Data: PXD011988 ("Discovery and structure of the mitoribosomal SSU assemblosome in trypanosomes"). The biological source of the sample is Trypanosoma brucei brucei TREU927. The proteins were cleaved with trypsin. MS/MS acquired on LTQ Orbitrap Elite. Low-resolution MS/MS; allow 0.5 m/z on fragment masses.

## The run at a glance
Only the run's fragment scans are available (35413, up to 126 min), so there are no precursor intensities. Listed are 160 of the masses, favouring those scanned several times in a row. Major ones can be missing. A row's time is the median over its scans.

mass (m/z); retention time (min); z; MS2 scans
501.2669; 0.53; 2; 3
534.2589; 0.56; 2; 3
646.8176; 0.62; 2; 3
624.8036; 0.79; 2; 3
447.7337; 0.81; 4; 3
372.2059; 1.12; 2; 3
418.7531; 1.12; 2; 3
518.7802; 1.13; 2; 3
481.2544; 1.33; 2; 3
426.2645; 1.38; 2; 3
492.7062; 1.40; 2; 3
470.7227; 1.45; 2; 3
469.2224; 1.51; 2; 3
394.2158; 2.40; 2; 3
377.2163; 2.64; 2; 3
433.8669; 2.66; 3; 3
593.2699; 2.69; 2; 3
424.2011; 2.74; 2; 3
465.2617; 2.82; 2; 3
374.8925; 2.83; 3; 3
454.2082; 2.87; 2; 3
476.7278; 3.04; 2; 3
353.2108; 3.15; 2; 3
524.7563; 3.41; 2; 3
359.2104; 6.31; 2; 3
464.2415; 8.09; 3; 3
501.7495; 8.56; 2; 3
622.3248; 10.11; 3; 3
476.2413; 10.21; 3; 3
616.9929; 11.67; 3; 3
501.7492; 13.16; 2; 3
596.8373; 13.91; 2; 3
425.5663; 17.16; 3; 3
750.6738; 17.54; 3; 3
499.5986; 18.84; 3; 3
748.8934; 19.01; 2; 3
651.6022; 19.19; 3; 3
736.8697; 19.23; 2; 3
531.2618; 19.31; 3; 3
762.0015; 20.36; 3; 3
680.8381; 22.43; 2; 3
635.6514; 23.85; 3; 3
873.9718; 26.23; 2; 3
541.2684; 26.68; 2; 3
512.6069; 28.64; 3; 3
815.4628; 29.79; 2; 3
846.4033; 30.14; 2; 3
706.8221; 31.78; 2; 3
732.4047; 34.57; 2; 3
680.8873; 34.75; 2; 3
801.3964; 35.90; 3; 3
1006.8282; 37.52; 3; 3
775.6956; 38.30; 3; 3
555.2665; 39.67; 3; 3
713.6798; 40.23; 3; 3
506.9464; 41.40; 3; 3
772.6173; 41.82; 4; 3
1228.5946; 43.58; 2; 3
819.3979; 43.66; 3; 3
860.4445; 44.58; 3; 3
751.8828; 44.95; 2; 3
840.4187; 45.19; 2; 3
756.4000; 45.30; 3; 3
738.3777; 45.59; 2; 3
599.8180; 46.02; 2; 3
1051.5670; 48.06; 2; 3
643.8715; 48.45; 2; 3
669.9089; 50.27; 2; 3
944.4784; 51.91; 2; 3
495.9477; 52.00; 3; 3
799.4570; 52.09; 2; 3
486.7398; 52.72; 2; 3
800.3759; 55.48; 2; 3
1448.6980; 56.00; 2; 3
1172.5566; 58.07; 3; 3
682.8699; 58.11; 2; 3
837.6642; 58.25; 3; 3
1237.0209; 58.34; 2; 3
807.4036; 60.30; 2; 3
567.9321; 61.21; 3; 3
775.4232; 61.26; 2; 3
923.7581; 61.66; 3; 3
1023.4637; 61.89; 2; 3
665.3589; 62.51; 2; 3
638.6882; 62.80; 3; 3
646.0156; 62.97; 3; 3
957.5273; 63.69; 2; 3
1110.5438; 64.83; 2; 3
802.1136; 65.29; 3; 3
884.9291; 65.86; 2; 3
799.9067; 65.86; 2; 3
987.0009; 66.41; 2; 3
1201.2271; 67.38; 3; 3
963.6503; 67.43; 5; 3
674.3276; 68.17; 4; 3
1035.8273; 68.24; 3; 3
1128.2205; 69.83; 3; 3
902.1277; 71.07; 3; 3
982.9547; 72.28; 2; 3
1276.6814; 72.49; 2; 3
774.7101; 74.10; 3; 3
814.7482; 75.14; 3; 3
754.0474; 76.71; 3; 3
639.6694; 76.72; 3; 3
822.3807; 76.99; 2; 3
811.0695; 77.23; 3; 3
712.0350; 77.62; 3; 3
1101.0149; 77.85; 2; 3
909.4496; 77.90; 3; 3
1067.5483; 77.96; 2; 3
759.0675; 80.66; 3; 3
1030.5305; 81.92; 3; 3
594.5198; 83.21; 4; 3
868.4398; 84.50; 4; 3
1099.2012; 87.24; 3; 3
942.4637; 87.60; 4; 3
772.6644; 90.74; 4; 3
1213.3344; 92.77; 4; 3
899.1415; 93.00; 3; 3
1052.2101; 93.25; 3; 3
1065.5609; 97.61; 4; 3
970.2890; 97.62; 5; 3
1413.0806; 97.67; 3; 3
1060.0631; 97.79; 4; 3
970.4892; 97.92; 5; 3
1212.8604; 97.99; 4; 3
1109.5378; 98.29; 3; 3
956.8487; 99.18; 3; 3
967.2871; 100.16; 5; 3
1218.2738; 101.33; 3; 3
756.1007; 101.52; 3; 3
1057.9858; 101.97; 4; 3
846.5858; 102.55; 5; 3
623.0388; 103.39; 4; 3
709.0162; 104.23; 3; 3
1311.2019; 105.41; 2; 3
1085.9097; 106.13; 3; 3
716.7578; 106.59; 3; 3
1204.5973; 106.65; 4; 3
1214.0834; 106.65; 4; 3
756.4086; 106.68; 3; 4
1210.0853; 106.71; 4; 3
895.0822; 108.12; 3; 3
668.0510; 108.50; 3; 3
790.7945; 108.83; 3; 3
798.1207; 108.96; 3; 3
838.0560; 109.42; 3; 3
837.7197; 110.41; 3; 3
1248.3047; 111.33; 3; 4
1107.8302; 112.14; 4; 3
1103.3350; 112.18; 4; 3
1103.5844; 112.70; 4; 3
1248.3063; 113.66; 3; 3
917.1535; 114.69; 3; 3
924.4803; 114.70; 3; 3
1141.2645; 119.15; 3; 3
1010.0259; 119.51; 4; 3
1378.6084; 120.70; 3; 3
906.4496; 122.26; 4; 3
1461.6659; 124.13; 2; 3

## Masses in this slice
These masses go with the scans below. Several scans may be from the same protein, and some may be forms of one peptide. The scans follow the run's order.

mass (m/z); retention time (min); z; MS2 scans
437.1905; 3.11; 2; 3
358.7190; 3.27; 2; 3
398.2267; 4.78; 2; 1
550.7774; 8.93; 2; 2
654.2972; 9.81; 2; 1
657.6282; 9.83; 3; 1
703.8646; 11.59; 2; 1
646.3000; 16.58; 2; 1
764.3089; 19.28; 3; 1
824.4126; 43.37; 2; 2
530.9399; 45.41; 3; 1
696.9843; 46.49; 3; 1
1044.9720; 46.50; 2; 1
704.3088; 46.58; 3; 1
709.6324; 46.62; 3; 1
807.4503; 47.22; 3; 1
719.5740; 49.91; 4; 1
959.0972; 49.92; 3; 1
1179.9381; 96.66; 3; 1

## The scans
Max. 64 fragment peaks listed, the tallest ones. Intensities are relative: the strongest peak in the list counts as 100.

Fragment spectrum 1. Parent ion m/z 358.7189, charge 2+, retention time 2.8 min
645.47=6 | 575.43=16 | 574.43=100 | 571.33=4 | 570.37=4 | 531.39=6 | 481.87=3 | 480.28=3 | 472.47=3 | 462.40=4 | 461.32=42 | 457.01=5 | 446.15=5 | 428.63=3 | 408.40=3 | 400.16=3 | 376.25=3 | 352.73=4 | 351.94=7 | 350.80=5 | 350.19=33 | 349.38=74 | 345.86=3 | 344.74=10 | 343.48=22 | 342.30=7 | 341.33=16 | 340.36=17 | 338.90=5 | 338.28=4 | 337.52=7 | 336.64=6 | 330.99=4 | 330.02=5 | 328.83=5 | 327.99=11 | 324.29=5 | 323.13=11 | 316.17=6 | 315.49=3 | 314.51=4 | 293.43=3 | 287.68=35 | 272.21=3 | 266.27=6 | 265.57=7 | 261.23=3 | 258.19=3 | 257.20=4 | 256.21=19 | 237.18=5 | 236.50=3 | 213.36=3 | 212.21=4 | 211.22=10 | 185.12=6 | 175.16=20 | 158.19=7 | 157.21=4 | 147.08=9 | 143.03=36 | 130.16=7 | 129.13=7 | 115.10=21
Candidate: AAISVQK
Probability: 70%
Source protein: RNA editing associated helicase 2 (REH2, Q581T1), if the peptide is right
Peak annotations: y1 at 147.08; y4 at 461.32; y5 at 574.43; y5++ at 287.68; y6 at 645.47; y6++ at 323.13; b2 at 143.03; b3 at 256.21; b6 at 570.37; y1-H2O at 129.13; a2 at 115.10; precursor-H2O++ at 349.38; y4 13C at 462.40; y5 13C at 575.43

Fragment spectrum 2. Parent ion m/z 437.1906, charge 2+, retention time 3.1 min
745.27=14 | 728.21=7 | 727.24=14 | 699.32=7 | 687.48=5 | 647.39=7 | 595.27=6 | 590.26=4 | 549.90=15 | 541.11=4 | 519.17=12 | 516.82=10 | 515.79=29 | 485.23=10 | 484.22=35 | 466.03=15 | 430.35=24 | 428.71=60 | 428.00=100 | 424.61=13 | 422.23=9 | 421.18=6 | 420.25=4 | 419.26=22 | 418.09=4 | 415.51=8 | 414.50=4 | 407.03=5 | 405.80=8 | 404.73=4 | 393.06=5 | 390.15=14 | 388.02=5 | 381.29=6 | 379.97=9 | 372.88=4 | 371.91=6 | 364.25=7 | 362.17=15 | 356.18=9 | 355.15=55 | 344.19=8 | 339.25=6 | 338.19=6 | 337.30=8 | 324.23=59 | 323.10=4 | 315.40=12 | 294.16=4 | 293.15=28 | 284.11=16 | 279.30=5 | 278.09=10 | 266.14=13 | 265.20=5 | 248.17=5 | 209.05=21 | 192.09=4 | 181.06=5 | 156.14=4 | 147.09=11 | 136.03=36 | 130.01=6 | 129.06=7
Candidate: [Gln->pyro-Glu]-QDYEAHK
Probability: 99%
Source protein: C2H2-type domain-containing protein (Tb03.5L5.460, Q580U5)
Peak annotations: y1 at 147.09; y2 at 284.11; y3 at 355.15; y4 at 484.22; y5 at 647.39; y5++ at 324.23; b3 at 390.15; b4 at 519.17; b5 at 590.26; b6 at 727.24; y1-H2O at 129.06; y2-H2O at 266.14; y6-NH3 at 745.27; b2-H2O at 209.05; a3 at 362.17; precursor-H2O++ at 428.00; Y immonium at 136.03; y3 13C at 356.18; y4 13C at 485.23; b6 13C at 728.21

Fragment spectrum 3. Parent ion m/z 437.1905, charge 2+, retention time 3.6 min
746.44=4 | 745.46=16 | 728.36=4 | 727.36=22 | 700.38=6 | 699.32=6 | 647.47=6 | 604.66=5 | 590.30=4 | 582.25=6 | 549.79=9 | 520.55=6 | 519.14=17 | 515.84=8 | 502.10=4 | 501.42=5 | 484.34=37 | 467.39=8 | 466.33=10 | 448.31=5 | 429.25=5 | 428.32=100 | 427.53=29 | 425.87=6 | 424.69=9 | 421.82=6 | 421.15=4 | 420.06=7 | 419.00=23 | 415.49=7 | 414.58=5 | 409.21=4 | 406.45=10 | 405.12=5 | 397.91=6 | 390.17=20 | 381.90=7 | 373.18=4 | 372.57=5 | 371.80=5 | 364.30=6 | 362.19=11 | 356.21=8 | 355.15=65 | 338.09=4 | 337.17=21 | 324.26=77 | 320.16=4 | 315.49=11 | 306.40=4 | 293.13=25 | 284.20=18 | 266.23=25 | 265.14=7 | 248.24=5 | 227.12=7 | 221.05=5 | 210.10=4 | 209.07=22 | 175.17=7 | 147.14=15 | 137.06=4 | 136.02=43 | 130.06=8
Same precursor as scan 2. The peaks in common include that scan's b5, b6, y1, y2, y3, y4, y5 and y5++.
Candidate: [Gln->pyro-Glu]-QDYEAHK
Probability: 99%
Source protein: C2H2-type domain-containing protein (Tb03.5L5.460, Q580U5)
Peak annotations: y1 at 147.14; y2 at 284.20; y3 at 355.15; y4 at 484.34; y5 at 647.47; y5++ at 324.26; b2 at 227.12; b3 at 390.17; b4 at 519.14; b5 at 590.30; b6 at 727.36; y2-H2O at 266.23; y3-H2O at 337.17; y4-H2O at 466.33; b2-H2O at 209.07; b3-NH3 at 373.18; b4-NH3 at 502.10; a3 at 362.19; precursor-H2O++ at 428.32; Y immonium at 136.02; y3 13C at 356.21; b6 13C at 728.36

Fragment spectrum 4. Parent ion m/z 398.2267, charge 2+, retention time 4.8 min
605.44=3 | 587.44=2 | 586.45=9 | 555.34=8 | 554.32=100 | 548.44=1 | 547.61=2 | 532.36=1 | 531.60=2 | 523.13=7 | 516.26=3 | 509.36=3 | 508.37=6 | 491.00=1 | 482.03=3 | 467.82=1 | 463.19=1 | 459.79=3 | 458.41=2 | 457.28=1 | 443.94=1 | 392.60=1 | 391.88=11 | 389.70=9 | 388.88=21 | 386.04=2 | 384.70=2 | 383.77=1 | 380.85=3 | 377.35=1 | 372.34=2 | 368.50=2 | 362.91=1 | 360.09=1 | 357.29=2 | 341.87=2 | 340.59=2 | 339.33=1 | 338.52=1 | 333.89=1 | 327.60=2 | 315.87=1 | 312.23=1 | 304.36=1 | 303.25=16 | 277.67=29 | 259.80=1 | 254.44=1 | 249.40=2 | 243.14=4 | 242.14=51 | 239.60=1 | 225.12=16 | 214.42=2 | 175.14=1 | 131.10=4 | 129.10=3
Candidate: IQPPNAR
Probability: 75%
Source protein: C2H2-type domain-containing protein (Tb03.5L5.460, Q580U5), if the peptide is right
Peak annotations: y5 at 554.32; y5++ at 277.67; b2 at 242.14; b2-NH3 at 225.12; precursor-H2O++ at 388.88; y5 13C at 555.34

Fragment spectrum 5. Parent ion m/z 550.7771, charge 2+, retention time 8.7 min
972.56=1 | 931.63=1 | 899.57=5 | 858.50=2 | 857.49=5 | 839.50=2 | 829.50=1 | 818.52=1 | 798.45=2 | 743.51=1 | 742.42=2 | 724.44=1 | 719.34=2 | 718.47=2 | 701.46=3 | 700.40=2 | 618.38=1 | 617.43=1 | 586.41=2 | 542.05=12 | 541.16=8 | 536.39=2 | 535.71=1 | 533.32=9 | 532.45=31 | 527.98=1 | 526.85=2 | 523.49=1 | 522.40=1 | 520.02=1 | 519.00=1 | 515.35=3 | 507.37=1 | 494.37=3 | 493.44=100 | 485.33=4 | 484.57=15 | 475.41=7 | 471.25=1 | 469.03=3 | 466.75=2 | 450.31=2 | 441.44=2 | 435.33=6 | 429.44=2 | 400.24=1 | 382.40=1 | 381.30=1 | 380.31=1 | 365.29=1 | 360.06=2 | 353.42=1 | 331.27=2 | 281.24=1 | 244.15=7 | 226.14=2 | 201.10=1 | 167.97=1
Candidate: DQRWPSSPK
Probability: 99%
Source protein: C2H2-type domain-containing protein (Tb03.5L5.460, Q580U5)
Peak annotations: y5 at 515.35; y6 at 701.46; y8++ at 493.44; b4 at 586.41; y8-H2O++ at 484.57; b2-H2O at 226.14; a6 at 742.42; precursor-H2O++ at 542.05

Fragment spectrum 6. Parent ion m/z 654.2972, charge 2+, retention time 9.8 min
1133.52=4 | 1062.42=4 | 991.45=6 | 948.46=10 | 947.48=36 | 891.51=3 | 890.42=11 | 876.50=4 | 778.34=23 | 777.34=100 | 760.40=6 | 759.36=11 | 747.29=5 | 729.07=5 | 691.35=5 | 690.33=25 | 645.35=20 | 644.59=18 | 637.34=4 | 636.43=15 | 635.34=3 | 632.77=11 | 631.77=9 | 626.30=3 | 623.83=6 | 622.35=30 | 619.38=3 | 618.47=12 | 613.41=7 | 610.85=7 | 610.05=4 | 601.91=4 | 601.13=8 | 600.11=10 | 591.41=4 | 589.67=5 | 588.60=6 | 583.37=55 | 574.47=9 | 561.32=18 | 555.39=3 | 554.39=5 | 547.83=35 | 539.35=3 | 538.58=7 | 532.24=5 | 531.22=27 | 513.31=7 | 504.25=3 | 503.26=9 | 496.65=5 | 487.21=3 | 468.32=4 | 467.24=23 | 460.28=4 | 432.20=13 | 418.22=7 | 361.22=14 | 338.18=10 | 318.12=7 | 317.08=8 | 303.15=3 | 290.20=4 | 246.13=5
Candidate: AAAM[Oxidation]GLSEEDAAR
Probability: 99%
Source protein: C2H2-type domain-containing protein (Tb03.5L5.460, Q580U5)
Peak annotations: y2 at 246.13; y3 at 317.08; y4 at 432.20; y5 at 561.32; y6 at 690.33; y7 at 777.34; y8 at 890.42; y9 at 947.48; y10++ at 547.83; y11++ at 583.37; b4 at 361.22; b5 at 418.22; b6 at 531.22; b8 at 747.29; b9 at 876.50; b10 at 991.45; b11 at 1062.42; b12 at 1133.52; y7-H2O at 759.36; y11-H2O++ at 574.47; b6-H2O at 513.31; a6 at 503.26; precursor-H2O++ at 645.35; b6 13C at 532.24; y6 13C at 691.35; y7 13C at 778.34; y8 13C at 891.51; y9 13C at 948.46

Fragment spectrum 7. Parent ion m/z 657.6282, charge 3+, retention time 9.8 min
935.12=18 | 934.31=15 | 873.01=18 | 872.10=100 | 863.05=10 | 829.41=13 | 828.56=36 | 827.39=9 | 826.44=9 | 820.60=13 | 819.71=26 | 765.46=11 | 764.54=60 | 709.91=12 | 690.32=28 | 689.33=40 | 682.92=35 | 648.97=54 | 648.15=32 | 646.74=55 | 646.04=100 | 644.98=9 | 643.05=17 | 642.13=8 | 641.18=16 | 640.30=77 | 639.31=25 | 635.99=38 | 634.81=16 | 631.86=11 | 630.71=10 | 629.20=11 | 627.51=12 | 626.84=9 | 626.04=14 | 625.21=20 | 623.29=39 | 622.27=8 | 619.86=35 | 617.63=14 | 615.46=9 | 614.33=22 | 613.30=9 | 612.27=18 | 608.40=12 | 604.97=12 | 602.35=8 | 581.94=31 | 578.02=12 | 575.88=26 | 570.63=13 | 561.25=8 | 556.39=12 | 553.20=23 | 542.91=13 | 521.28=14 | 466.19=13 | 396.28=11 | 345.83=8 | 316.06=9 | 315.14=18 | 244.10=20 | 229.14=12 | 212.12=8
Candidate: NNSQYSHVYSTHSAYGR
Probability: 99%
Source protein: Uncharacterized protein (Tb04.3M17.250, Q584L1)
Peak annotations: y4 at 466.19; y5 at 553.20; y6++ at 345.83; y9++ at 521.28; y11++ at 639.31; y12++ at 682.92; y13++ at 764.54; y14++ at 828.56; y15++ at 872.10; y16+++ at 619.86; b2 at 229.14; b12++ at 709.91; y15+++ or b10-H2O++ at 581.94

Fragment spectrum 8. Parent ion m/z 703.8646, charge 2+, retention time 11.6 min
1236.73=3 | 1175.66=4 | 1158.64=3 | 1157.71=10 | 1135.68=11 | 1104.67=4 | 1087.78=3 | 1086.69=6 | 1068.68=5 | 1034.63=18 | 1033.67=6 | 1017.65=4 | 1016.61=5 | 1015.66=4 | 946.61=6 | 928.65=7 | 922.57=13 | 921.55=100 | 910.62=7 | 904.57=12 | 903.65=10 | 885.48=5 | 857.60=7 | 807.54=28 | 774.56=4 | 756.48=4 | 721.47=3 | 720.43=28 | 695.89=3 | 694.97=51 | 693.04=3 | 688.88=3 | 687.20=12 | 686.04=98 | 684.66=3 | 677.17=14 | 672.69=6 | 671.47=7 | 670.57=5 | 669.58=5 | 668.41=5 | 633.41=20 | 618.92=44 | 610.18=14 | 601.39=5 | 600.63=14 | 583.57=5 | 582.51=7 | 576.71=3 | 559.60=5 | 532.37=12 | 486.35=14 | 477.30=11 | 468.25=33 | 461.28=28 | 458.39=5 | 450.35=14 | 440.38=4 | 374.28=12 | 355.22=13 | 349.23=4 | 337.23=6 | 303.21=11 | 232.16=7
Candidate: AVTTINSSTASAAGR
Probability: 99%
Source protein: C2H2-type domain-containing protein (Tb03.5L5.460, Q580U5)
Peak annotations: y2 at 232.16; y3 at 303.21; y4 at 374.28; y5 at 461.28; y6 at 532.37; y7 at 633.41; y8 at 720.43; y9 at 807.54; y10 at 921.55; y11 at 1034.63; y12 at 1135.68; y13 at 1236.73; y13++ at 618.92; y14++ at 668.41; b5 at 486.35; b8 at 774.56; b10 at 946.61; b11 at 1033.67; b12 at 1104.67; b13 at 1175.66; y10-NH3 at 904.57; b4-H2O at 355.22; b5-H2O at 468.25; b6-H2O at 582.51; b8-H2O at 756.48; b9-H2O at 857.60; b10-H2O at 928.65; b11-H2O at 1015.66; b12-H2O at 1086.69; b13-H2O at 1157.71; a5 at 458.39; precursor-H2O++ at 694.97; y8 13C at 721.47; y10 13C at 922.57; b12-H2O 13C at 1087.78

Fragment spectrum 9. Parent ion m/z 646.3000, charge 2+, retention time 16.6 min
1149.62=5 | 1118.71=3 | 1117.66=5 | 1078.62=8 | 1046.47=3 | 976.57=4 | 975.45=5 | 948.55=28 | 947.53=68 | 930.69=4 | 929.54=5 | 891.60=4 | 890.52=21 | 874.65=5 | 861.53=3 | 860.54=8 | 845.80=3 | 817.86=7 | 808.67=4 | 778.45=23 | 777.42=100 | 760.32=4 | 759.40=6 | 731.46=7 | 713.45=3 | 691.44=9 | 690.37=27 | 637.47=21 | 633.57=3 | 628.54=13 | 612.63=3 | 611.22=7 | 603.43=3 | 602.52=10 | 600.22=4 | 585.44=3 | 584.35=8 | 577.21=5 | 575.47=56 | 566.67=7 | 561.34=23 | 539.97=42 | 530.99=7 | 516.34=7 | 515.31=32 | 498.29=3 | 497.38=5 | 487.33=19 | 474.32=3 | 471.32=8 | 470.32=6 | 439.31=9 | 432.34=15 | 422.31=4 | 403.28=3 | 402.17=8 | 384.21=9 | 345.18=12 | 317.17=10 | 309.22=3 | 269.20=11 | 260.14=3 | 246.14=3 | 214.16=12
Relative to scan 6, the neutral mass is about 15.99 Da lighter. The peaks in common include that scan's y2, y4, y5, y6, y7, y8 and y9. Shifted by that mass: scan 6's b4 to 345.18, b5 to 402.17, b6 to 515.31, b8 to 731.46, b9 to 860.54.
Candidate: AAAMGLSEEDAAR
Probability: 99%
Source protein: C2H2-type domain-containing protein (Tb03.5L5.460, Q580U5)
Peak annotations: y2 at 246.14; y4 at 432.34; y5 at 561.34; y6 at 690.37; y7 at 777.42; y8 at 890.52; y9 at 947.53; y9++ at 474.32; y10 at 1078.62; y10++ at 539.97; y11 at 1149.62; y11++ at 575.47; b3 at 214.16; b4 at 345.18; b5 at 402.17; b6 at 515.31; b8 at 731.46; b9 at 860.54; b10 at 975.45; b11 at 1046.47; b12 at 1117.66; y7-H2O at 759.40; y9-H2O at 929.54; b5-H2O at 384.21; b6-H2O at 497.38; b7-H2O at 584.35; b8-H2O at 713.45; a6 at 487.33; y3 or a4 at 317.17; precursor-H2O++ at 637.47; b5 13C at 403.28; b6 13C at 516.34; b7-H2O 13C at 585.44; y6 13C at 691.44; y7 13C at 778.45; b9 13C at 861.53; y8 13C at 891.60; y9-H2O 13C at 930.69; y9 13C at 948.55; b12 13C at 1118.71

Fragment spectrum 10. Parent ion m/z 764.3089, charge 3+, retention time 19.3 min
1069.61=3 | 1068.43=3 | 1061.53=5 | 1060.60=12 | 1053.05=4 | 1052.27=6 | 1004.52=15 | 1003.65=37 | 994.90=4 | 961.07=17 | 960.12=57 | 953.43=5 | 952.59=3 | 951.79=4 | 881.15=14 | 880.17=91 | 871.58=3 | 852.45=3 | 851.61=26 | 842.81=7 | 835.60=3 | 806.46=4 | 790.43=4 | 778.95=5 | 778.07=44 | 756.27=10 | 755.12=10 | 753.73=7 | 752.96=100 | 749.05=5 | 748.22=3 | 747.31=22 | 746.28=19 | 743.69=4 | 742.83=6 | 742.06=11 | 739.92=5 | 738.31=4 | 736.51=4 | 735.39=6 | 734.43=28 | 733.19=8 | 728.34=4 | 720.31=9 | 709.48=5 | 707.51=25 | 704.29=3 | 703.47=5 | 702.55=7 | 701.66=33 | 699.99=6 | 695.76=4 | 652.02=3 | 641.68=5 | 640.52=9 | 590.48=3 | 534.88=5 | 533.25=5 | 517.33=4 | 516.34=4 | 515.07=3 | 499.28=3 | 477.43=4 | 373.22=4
Candidate: GNNSC[Carbamidomethyl]GFSGENVDYSHNYNR
Probability: 99%
Source protein: Uncharacterized protein (Tb04.3M17.250, Q584L1)
Peak annotations: y6 at 790.43; y7 at 953.43; y8 at 1068.43; y12++ at 734.43; y13++ at 778.07; y14++ at 851.61; y15++ at 880.17; y16++ at 960.12; y16+++ at 640.52; y17++ at 1003.65; y18++ at 1060.60; y18+++ at 707.51; b4 at 373.22; b5 at 533.25; b7-NH3 at 720.31

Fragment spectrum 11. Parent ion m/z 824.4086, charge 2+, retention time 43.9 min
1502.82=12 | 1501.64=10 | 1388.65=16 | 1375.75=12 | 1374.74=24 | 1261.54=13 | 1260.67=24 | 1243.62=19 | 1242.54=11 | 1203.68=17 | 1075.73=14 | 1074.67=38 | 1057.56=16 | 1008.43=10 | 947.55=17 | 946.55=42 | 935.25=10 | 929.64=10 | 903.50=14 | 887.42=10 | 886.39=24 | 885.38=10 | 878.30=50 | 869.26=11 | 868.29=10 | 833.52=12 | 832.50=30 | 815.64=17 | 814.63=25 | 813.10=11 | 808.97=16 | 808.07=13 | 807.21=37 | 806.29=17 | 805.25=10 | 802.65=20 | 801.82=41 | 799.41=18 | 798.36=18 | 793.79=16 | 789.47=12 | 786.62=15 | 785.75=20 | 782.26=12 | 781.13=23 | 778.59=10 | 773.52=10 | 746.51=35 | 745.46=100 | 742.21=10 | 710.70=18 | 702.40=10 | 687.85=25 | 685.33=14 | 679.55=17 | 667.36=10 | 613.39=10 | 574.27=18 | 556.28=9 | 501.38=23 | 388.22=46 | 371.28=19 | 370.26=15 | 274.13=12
Candidate: SWGNEQNSPFIQIK
Probability: 99%
Source protein: Uncharacterized protein (Tb04.3M17.250, Q584L1)
Peak annotations: y3 at 388.22; y4 at 501.38; y6 at 745.46; y7 at 832.50; y8 at 946.55; y9 at 1074.67; y10 at 1203.68; y12 at 1374.74; y12++ at 687.85; y13++ at 781.13; b2 at 274.13; b5 at 574.27; b6 at 702.40; b8 at 903.50; b11 at 1260.67; b12 at 1388.65; b13 at 1501.64; y3-H2O at 370.26; y3-NH3 at 371.28; y9-NH3 at 1057.56; b5-H2O at 556.28; b6-NH3 at 685.33; b7-H2O at 798.36; b7-NH3 at 799.41; b8-H2O at 885.38; b8-NH3 at 886.39; b11-H2O at 1242.54; b11-NH3 at 1243.62; y6 13C at 746.51; y7 13C at 833.52; b8-NH3 13C at 887.42; y8 13C at 947.55; y9 13C at 1075.73; b11 13C at 1261.54; y12 13C at 1375.75

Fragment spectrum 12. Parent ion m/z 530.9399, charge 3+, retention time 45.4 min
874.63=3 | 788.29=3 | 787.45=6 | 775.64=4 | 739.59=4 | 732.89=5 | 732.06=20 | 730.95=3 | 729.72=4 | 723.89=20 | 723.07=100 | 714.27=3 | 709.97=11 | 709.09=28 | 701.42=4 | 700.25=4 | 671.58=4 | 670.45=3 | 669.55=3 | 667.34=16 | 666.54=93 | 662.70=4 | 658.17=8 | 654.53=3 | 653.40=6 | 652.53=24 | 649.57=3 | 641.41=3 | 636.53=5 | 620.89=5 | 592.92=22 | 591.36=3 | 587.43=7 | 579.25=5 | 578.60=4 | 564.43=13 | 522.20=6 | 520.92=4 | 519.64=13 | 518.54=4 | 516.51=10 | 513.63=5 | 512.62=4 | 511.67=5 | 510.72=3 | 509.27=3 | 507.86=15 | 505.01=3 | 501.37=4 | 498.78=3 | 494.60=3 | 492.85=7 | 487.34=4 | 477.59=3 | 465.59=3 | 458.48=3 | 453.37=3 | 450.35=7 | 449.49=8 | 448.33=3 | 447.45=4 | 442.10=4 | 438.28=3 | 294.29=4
Candidate: not identified

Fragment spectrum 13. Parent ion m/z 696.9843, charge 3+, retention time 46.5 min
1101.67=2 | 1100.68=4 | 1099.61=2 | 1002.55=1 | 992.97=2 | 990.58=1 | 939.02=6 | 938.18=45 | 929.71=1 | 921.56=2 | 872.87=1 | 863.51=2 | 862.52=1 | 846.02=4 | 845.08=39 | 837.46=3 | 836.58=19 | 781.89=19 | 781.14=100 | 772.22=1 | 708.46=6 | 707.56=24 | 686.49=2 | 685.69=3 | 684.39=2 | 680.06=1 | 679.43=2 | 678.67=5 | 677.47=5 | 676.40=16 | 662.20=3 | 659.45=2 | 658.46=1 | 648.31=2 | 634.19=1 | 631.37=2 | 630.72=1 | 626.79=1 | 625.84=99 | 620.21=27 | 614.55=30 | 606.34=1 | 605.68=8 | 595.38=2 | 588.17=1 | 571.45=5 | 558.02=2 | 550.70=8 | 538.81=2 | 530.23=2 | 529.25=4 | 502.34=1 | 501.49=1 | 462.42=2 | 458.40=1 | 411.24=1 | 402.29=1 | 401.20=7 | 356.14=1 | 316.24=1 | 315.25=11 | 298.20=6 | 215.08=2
Candidate: DVWQFGEQPSC[Carbamidomethyl]ALC[Carbamidomethyl]HVR
Probability: 99%
Source protein: C2H2-type domain-containing protein (Tb03.5L5.460, Q580U5)
Peak annotations: y4 at 571.45; y5 at 684.39; y9 at 1099.61; y9++ at 550.70; y10++ at 614.55; y12++ at 707.56; y13++ at 781.14; y14++ at 845.08; y15++ at 938.18; y15+++ at 625.84; b3 at 401.20; b4 at 529.25; b5 at 676.40; b3 13C at 402.29; b5 13C at 677.47

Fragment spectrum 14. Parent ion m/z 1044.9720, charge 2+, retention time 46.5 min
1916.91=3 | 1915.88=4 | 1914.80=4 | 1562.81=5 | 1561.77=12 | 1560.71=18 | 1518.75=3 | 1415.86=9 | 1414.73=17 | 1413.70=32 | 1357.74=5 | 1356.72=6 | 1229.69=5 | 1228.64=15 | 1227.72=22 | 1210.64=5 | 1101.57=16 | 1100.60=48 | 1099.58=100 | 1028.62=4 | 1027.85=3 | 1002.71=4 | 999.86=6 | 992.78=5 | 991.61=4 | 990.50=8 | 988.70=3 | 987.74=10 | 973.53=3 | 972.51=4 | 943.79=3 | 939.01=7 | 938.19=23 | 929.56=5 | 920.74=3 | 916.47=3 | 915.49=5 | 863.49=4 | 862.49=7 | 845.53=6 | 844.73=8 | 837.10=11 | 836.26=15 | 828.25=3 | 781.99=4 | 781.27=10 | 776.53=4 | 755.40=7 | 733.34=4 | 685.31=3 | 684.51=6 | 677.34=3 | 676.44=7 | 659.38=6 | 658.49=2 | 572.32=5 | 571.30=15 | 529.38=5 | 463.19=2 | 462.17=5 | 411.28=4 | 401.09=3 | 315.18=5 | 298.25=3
Same neutral mass as scan 13, at another charge and at about the same time. Recurring here: scan 13's b3, b4, b5, y4, y5, y9, y13++ and y15++.
Candidate: DVWQFGEQPSC[Carbamidomethyl]ALC[Carbamidomethyl]HVR
Probability: 99%
Source protein: C2H2-type domain-containing protein (Tb03.5L5.460, Q580U5)
Peak annotations: y3 at 411.28; y4 at 571.30; y5 at 684.51; y6 at 755.40; y7 at 915.49; y8 at 1002.71; y9 at 1099.58; y10 at 1227.72; y11 at 1356.72; y12 at 1413.70; y13 at 1560.71; y13++ at 781.27; y15++ at 938.19; y16++ at 987.74; b3 at 401.09; b4 at 529.38; b5 at 676.44; b6 at 733.34; b7 at 862.49; b8 at 990.50; b13 at 1518.75; b16 at 1914.80; y10-NH3 at 1210.64; y14-H2O++ at 836.26; b5-H2O at 658.49; b5-NH3 at 659.38; b8-H2O at 972.51; y4 13C at 572.32; b5 13C at 677.34; b7 13C at 863.49; y7 13C at 916.47; b8 13C at 991.61; y9 13C at 1100.60; y10 13C at 1228.64; y11 13C at 1357.74; y12 13C at 1414.73; y13 13C at 1561.77; b16 13C at 1915.88

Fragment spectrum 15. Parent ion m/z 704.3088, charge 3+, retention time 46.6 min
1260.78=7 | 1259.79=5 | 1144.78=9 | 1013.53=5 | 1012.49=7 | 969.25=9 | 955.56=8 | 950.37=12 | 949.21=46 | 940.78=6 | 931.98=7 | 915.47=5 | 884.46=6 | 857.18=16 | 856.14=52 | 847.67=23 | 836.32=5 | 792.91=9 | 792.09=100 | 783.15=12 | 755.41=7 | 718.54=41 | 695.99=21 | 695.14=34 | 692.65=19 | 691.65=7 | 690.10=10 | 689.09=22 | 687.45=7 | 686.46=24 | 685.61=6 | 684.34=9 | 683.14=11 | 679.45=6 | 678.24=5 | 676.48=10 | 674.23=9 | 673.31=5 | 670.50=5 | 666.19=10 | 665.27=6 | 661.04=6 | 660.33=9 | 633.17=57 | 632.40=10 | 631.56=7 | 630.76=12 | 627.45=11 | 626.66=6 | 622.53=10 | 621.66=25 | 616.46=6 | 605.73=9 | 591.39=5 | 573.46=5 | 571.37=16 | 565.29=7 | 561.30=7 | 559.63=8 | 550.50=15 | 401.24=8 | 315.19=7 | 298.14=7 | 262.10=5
Relative to scan 13, this peptide measures about 21.97 Da heavier. Recurring here: that scan's b3, b5, y4 and y9++. Moved by the same mass, divided by the ion's charge: that scan's y12++ to 718.54, y13++ to 792.09, y14++ to 856.14, y15++ to 949.21, y15+++ to 633.17.
Candidate: DVWQFGEQPSC[Carbamidomethyl]ALC[Carbamidomethyl]HVR + a sodium ion in place of a proton (+21.982 Da) (site open)
Probability: 90%
Source protein: C2H2-type domain-containing protein (Tb03.5L5.460, Q580U5)
Peak annotations: y4 at 571.37; y6 at 755.41; y7 at 915.47; y9++ at 550.50; y12++ at 718.54; y13++ at 792.09; y14++ at 856.14; y15++ at 949.21; y15+++ at 633.17; b3 at 401.24; b5 at 676.48; b7 at 884.46; b8 at 1012.49; b16++ at 969.25; y16+++ or y5-H2O at 666.19; b8 13C at 1013.53

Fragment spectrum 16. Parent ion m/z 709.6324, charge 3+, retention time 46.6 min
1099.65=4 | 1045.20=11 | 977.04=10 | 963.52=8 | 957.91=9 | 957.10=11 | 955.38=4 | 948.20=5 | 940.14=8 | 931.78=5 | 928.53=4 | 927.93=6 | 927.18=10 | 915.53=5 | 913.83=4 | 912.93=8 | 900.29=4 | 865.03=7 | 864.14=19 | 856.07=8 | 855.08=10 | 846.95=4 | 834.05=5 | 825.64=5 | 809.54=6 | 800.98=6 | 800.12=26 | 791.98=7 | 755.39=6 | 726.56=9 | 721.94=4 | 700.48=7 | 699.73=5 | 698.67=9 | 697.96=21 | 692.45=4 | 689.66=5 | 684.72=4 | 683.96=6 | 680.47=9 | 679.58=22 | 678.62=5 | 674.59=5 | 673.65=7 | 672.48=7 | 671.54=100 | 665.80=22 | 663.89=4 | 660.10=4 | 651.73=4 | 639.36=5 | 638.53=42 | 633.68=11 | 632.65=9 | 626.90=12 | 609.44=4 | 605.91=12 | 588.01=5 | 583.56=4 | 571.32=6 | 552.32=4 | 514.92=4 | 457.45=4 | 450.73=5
Against scan 13, the neutral mass is about 37.94 Da heavier. The peaks in common include scan 13's y4 and y9. Moved by the same mass, divided by the ion's charge: that scan's y12++ to 726.56, y13++ to 800.12, y14++ to 864.14, y15++ to 957.10, y15+++ to 638.53.
Candidate: DVWQFGEQPSC[Carbamidomethyl]ALC[Carbamidomethyl]HVR + a calcium ion in place of two protons (+37.947 Da) (site open)
Probability: 90%
Source protein: C2H2-type domain-containing protein (Tb03.5L5.460, Q580U5)
Peak annotations: y4 at 571.32; y6 at 755.39; y7 at 915.53; y9 at 1099.65; y11++ at 697.96; y12++ at 726.56; y13++ at 800.12; y14++ at 864.14; y15++ at 957.10; y15+++ at 638.53; y16+++ at 671.54; b7 at 900.29; b15++ at 927.18; b16++ at 977.04; y14-H2O++ at 855.08

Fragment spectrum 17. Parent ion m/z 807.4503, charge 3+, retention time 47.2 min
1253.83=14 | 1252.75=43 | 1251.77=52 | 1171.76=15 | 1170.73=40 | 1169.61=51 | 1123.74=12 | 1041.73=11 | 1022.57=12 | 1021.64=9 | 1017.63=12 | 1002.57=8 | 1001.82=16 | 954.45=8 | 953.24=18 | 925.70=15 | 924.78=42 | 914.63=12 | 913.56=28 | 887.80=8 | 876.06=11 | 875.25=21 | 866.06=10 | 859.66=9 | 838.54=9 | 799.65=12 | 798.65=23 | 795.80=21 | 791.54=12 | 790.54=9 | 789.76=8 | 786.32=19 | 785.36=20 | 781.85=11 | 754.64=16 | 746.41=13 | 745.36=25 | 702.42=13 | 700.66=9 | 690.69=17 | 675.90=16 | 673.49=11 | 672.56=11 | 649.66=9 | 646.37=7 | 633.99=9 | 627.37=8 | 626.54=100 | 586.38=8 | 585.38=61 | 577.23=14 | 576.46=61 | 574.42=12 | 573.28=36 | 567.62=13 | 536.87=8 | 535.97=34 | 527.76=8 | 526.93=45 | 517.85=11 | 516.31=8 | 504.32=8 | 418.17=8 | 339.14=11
Candidate: HSRPTINYTVPLQQLVGGAGIAK
Probability: 90%
Source protein: Uncharacterized protein (Tb04.3M17.250, Q584L1)
Peak annotations: y6 at 516.31; y7 at 573.28; y9 at 785.36; y10 at 913.56; y11 at 1041.73; y13 at 1251.77; y13++ at 626.54; y14++ at 675.90; b9++ at 535.97; b10 at 1169.61; b10++ at 585.38; b11++ at 633.99; b12++ at 690.69; b13++ at 754.64; b15++ at 875.25; b16++ at 924.78; b17++ at 953.24; b13-H2O++ at 745.36; b15-H2O++ at 866.06; y7 13C at 574.42; y10 13C at 914.63; b10 13C at 1170.73; y13 13C at 1252.75

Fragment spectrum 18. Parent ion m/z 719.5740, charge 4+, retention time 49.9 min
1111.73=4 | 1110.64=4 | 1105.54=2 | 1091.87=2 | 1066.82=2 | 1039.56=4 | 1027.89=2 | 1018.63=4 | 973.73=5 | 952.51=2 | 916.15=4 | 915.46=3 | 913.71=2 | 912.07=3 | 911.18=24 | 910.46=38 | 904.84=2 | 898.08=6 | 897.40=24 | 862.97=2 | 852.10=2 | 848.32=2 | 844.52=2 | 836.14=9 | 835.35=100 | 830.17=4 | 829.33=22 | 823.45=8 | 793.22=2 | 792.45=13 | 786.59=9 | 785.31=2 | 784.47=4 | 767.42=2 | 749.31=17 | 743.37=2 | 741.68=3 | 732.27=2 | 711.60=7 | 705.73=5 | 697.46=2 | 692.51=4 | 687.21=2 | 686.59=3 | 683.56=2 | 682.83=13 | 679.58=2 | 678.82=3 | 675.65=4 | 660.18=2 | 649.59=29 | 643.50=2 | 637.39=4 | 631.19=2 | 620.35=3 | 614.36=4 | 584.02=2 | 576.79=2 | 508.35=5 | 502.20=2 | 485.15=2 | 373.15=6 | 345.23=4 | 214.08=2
Candidate: WWEEIGEPHHQQHAASEWEWFR
Probability: 99%
Source protein: C2H2-type domain-containing protein (Tb03.5L5.460, Q580U5)
Peak annotations: y3 at 508.35; y4 at 637.39; y5 at 823.45; y6 at 952.51; y7 at 1039.56; y8 at 1110.64; y15++ at 973.73; y15+++ at 649.59; y18+++ at 749.31; y19+++ at 792.45; y20+++ at 835.35; y21+++ at 897.40; b2 at 373.15; b3 at 502.20; y4-NH3 at 620.35; y20-H2O+++ at 829.33; a2 at 345.23

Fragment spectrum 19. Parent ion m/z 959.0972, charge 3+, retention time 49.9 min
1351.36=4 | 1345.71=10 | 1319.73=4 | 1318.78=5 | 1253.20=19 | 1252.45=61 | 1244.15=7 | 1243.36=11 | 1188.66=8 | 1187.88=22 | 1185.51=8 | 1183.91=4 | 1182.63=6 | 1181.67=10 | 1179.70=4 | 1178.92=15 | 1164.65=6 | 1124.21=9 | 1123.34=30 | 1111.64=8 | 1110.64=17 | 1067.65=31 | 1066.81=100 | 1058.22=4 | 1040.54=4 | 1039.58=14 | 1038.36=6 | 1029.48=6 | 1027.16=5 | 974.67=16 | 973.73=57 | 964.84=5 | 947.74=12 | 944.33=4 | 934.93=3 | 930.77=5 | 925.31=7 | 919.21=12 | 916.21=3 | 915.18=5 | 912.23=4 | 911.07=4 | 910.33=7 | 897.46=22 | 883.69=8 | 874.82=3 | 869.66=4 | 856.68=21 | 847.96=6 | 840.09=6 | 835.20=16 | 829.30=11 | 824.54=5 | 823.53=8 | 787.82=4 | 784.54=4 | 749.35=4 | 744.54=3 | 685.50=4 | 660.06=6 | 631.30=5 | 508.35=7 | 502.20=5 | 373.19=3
Same neutral mass as scan 18, at another charge and at about the same time. The peaks in common include scan 18's b3, y3, y5, y7, y8, y15++, y20+++ and y21+++.
Candidate: WWEEIGEPHHQQHAASEWEWFR
Probability: 99%
Source protein: C2H2-type domain-containing protein (Tb03.5L5.460, Q580U5)
Peak annotations: y3 at 508.35; y5 at 823.53; y7 at 1039.58; y8 at 1110.64; y9 at 1181.67; y10 at 1318.78; y10++ at 660.06; y13++ at 856.68; y14++ at 925.31; y15++ at 973.73; y16++ at 1038.36; y17++ at 1066.81; y18++ at 1123.34; y19++ at 1187.88; y20++ at 1252.45; y20+++ at 835.20; y21+++ at 897.46; b2 at 373.19; b3 at 502.20; b4 at 631.30; b5 at 744.54; b14++ at 883.69; b15++ at 919.21; b17++ at 1027.16; b21++ at 1351.36; y19-H2O++ at 1178.92; y20-H2O++ at 1243.36; y5 13C at 824.54; y7 13C at 1040.54; y8 13C at 1111.64; y9 13C at 1182.63; y10 13C at 1319.73

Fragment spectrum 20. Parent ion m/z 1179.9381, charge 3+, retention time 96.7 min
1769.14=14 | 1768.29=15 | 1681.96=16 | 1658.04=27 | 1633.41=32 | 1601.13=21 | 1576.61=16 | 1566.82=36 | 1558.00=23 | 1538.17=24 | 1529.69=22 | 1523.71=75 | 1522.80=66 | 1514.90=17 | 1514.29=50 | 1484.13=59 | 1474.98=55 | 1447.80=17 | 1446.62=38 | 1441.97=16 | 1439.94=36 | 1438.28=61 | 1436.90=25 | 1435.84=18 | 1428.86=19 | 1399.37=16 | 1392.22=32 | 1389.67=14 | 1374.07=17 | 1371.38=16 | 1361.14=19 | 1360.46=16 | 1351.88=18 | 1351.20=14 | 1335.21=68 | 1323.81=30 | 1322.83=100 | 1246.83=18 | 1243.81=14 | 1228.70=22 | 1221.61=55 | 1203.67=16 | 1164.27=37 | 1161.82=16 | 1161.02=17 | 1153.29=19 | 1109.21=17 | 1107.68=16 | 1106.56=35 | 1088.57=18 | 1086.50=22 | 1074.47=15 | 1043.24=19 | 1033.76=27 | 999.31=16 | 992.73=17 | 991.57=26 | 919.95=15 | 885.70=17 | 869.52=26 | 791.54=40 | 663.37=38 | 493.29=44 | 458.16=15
Candidate: unassigned

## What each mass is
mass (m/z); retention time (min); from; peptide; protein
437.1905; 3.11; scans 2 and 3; [Gln->pyro-Glu]-QDYEAHK; Tb03.5L5.460
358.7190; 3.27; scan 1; AAISVQK (uncertain); REH2, if the peptide is right
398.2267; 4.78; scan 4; IQPPNAR (uncertain); Tb03.5L5.460, if the peptide is right
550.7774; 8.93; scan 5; DQRWPSSPK; Tb03.5L5.460
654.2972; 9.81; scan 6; AAAM[Oxidation]GLSEEDAAR; Tb03.5L5.460
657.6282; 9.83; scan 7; NNSQYSHVYSTHSAYGR; Tb04.3M17.250
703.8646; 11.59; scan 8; AVTTINSSTASAAGR; Tb03.5L5.460
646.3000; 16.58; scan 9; AAAMGLSEEDAAR; Tb03.5L5.460
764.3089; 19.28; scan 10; GNNSC[Carbamidomethyl]GFSGENVDYSHNYNR; Tb04.3M17.250
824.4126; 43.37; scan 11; SWGNEQNSPFIQIK; Tb04.3M17.250
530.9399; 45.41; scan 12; not assigned; -
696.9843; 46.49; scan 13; DVWQFGEQPSC[Carbamidomethyl]ALC[Carbamidomethyl]HVR; Tb03.5L5.460
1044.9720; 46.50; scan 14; DVWQFGEQPSC[Carbamidomethyl]ALC[Carbamidomethyl]HVR; Tb03.5L5.460
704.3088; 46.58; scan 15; DVWQFGEQPSC[Carbamidomethyl]ALC[Carbamidomethyl]HVR and a sodium ion in place of a proton (+21.982 Da), position not fixed by the fragments; Tb03.5L5.460
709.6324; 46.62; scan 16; DVWQFGEQPSC[Carbamidomethyl]ALC[Carbamidomethyl]HVR with a calcium ion in place of two protons (+37.947 Da); the site is not settled; Tb03.5L5.460
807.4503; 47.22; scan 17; HSRPTINYTVPLQQLVGGAGIAK; Tb04.3M17.250
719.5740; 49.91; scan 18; WWEEIGEPHHQQHAASEWEWFR; Tb03.5L5.460
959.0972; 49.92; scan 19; WWEEIGEPHHQQHAASEWEWFR; Tb03.5L5.460
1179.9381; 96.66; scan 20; not assigned; -

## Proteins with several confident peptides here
- Scans 2, 3, 5, 6, 8, 9, 13, 14, 15, 16, 18 and 19: 6 peptides of C2H2-type domain-containing protein (Tb03.5L5.460, Q580U5). These scans cover residues 9-23, 47-63, 68-74, 91-112, 120-132 and 163-171 of its 172 residues. Scan 4 may belong here too.
- Scans 7, 10, 11 and 17: 4 peptides of Uncharacterized protein (Tb04.3M17.250, Q584L1). These scans cover residues 98-120, 195-231 and 450-463 of its 669 residues.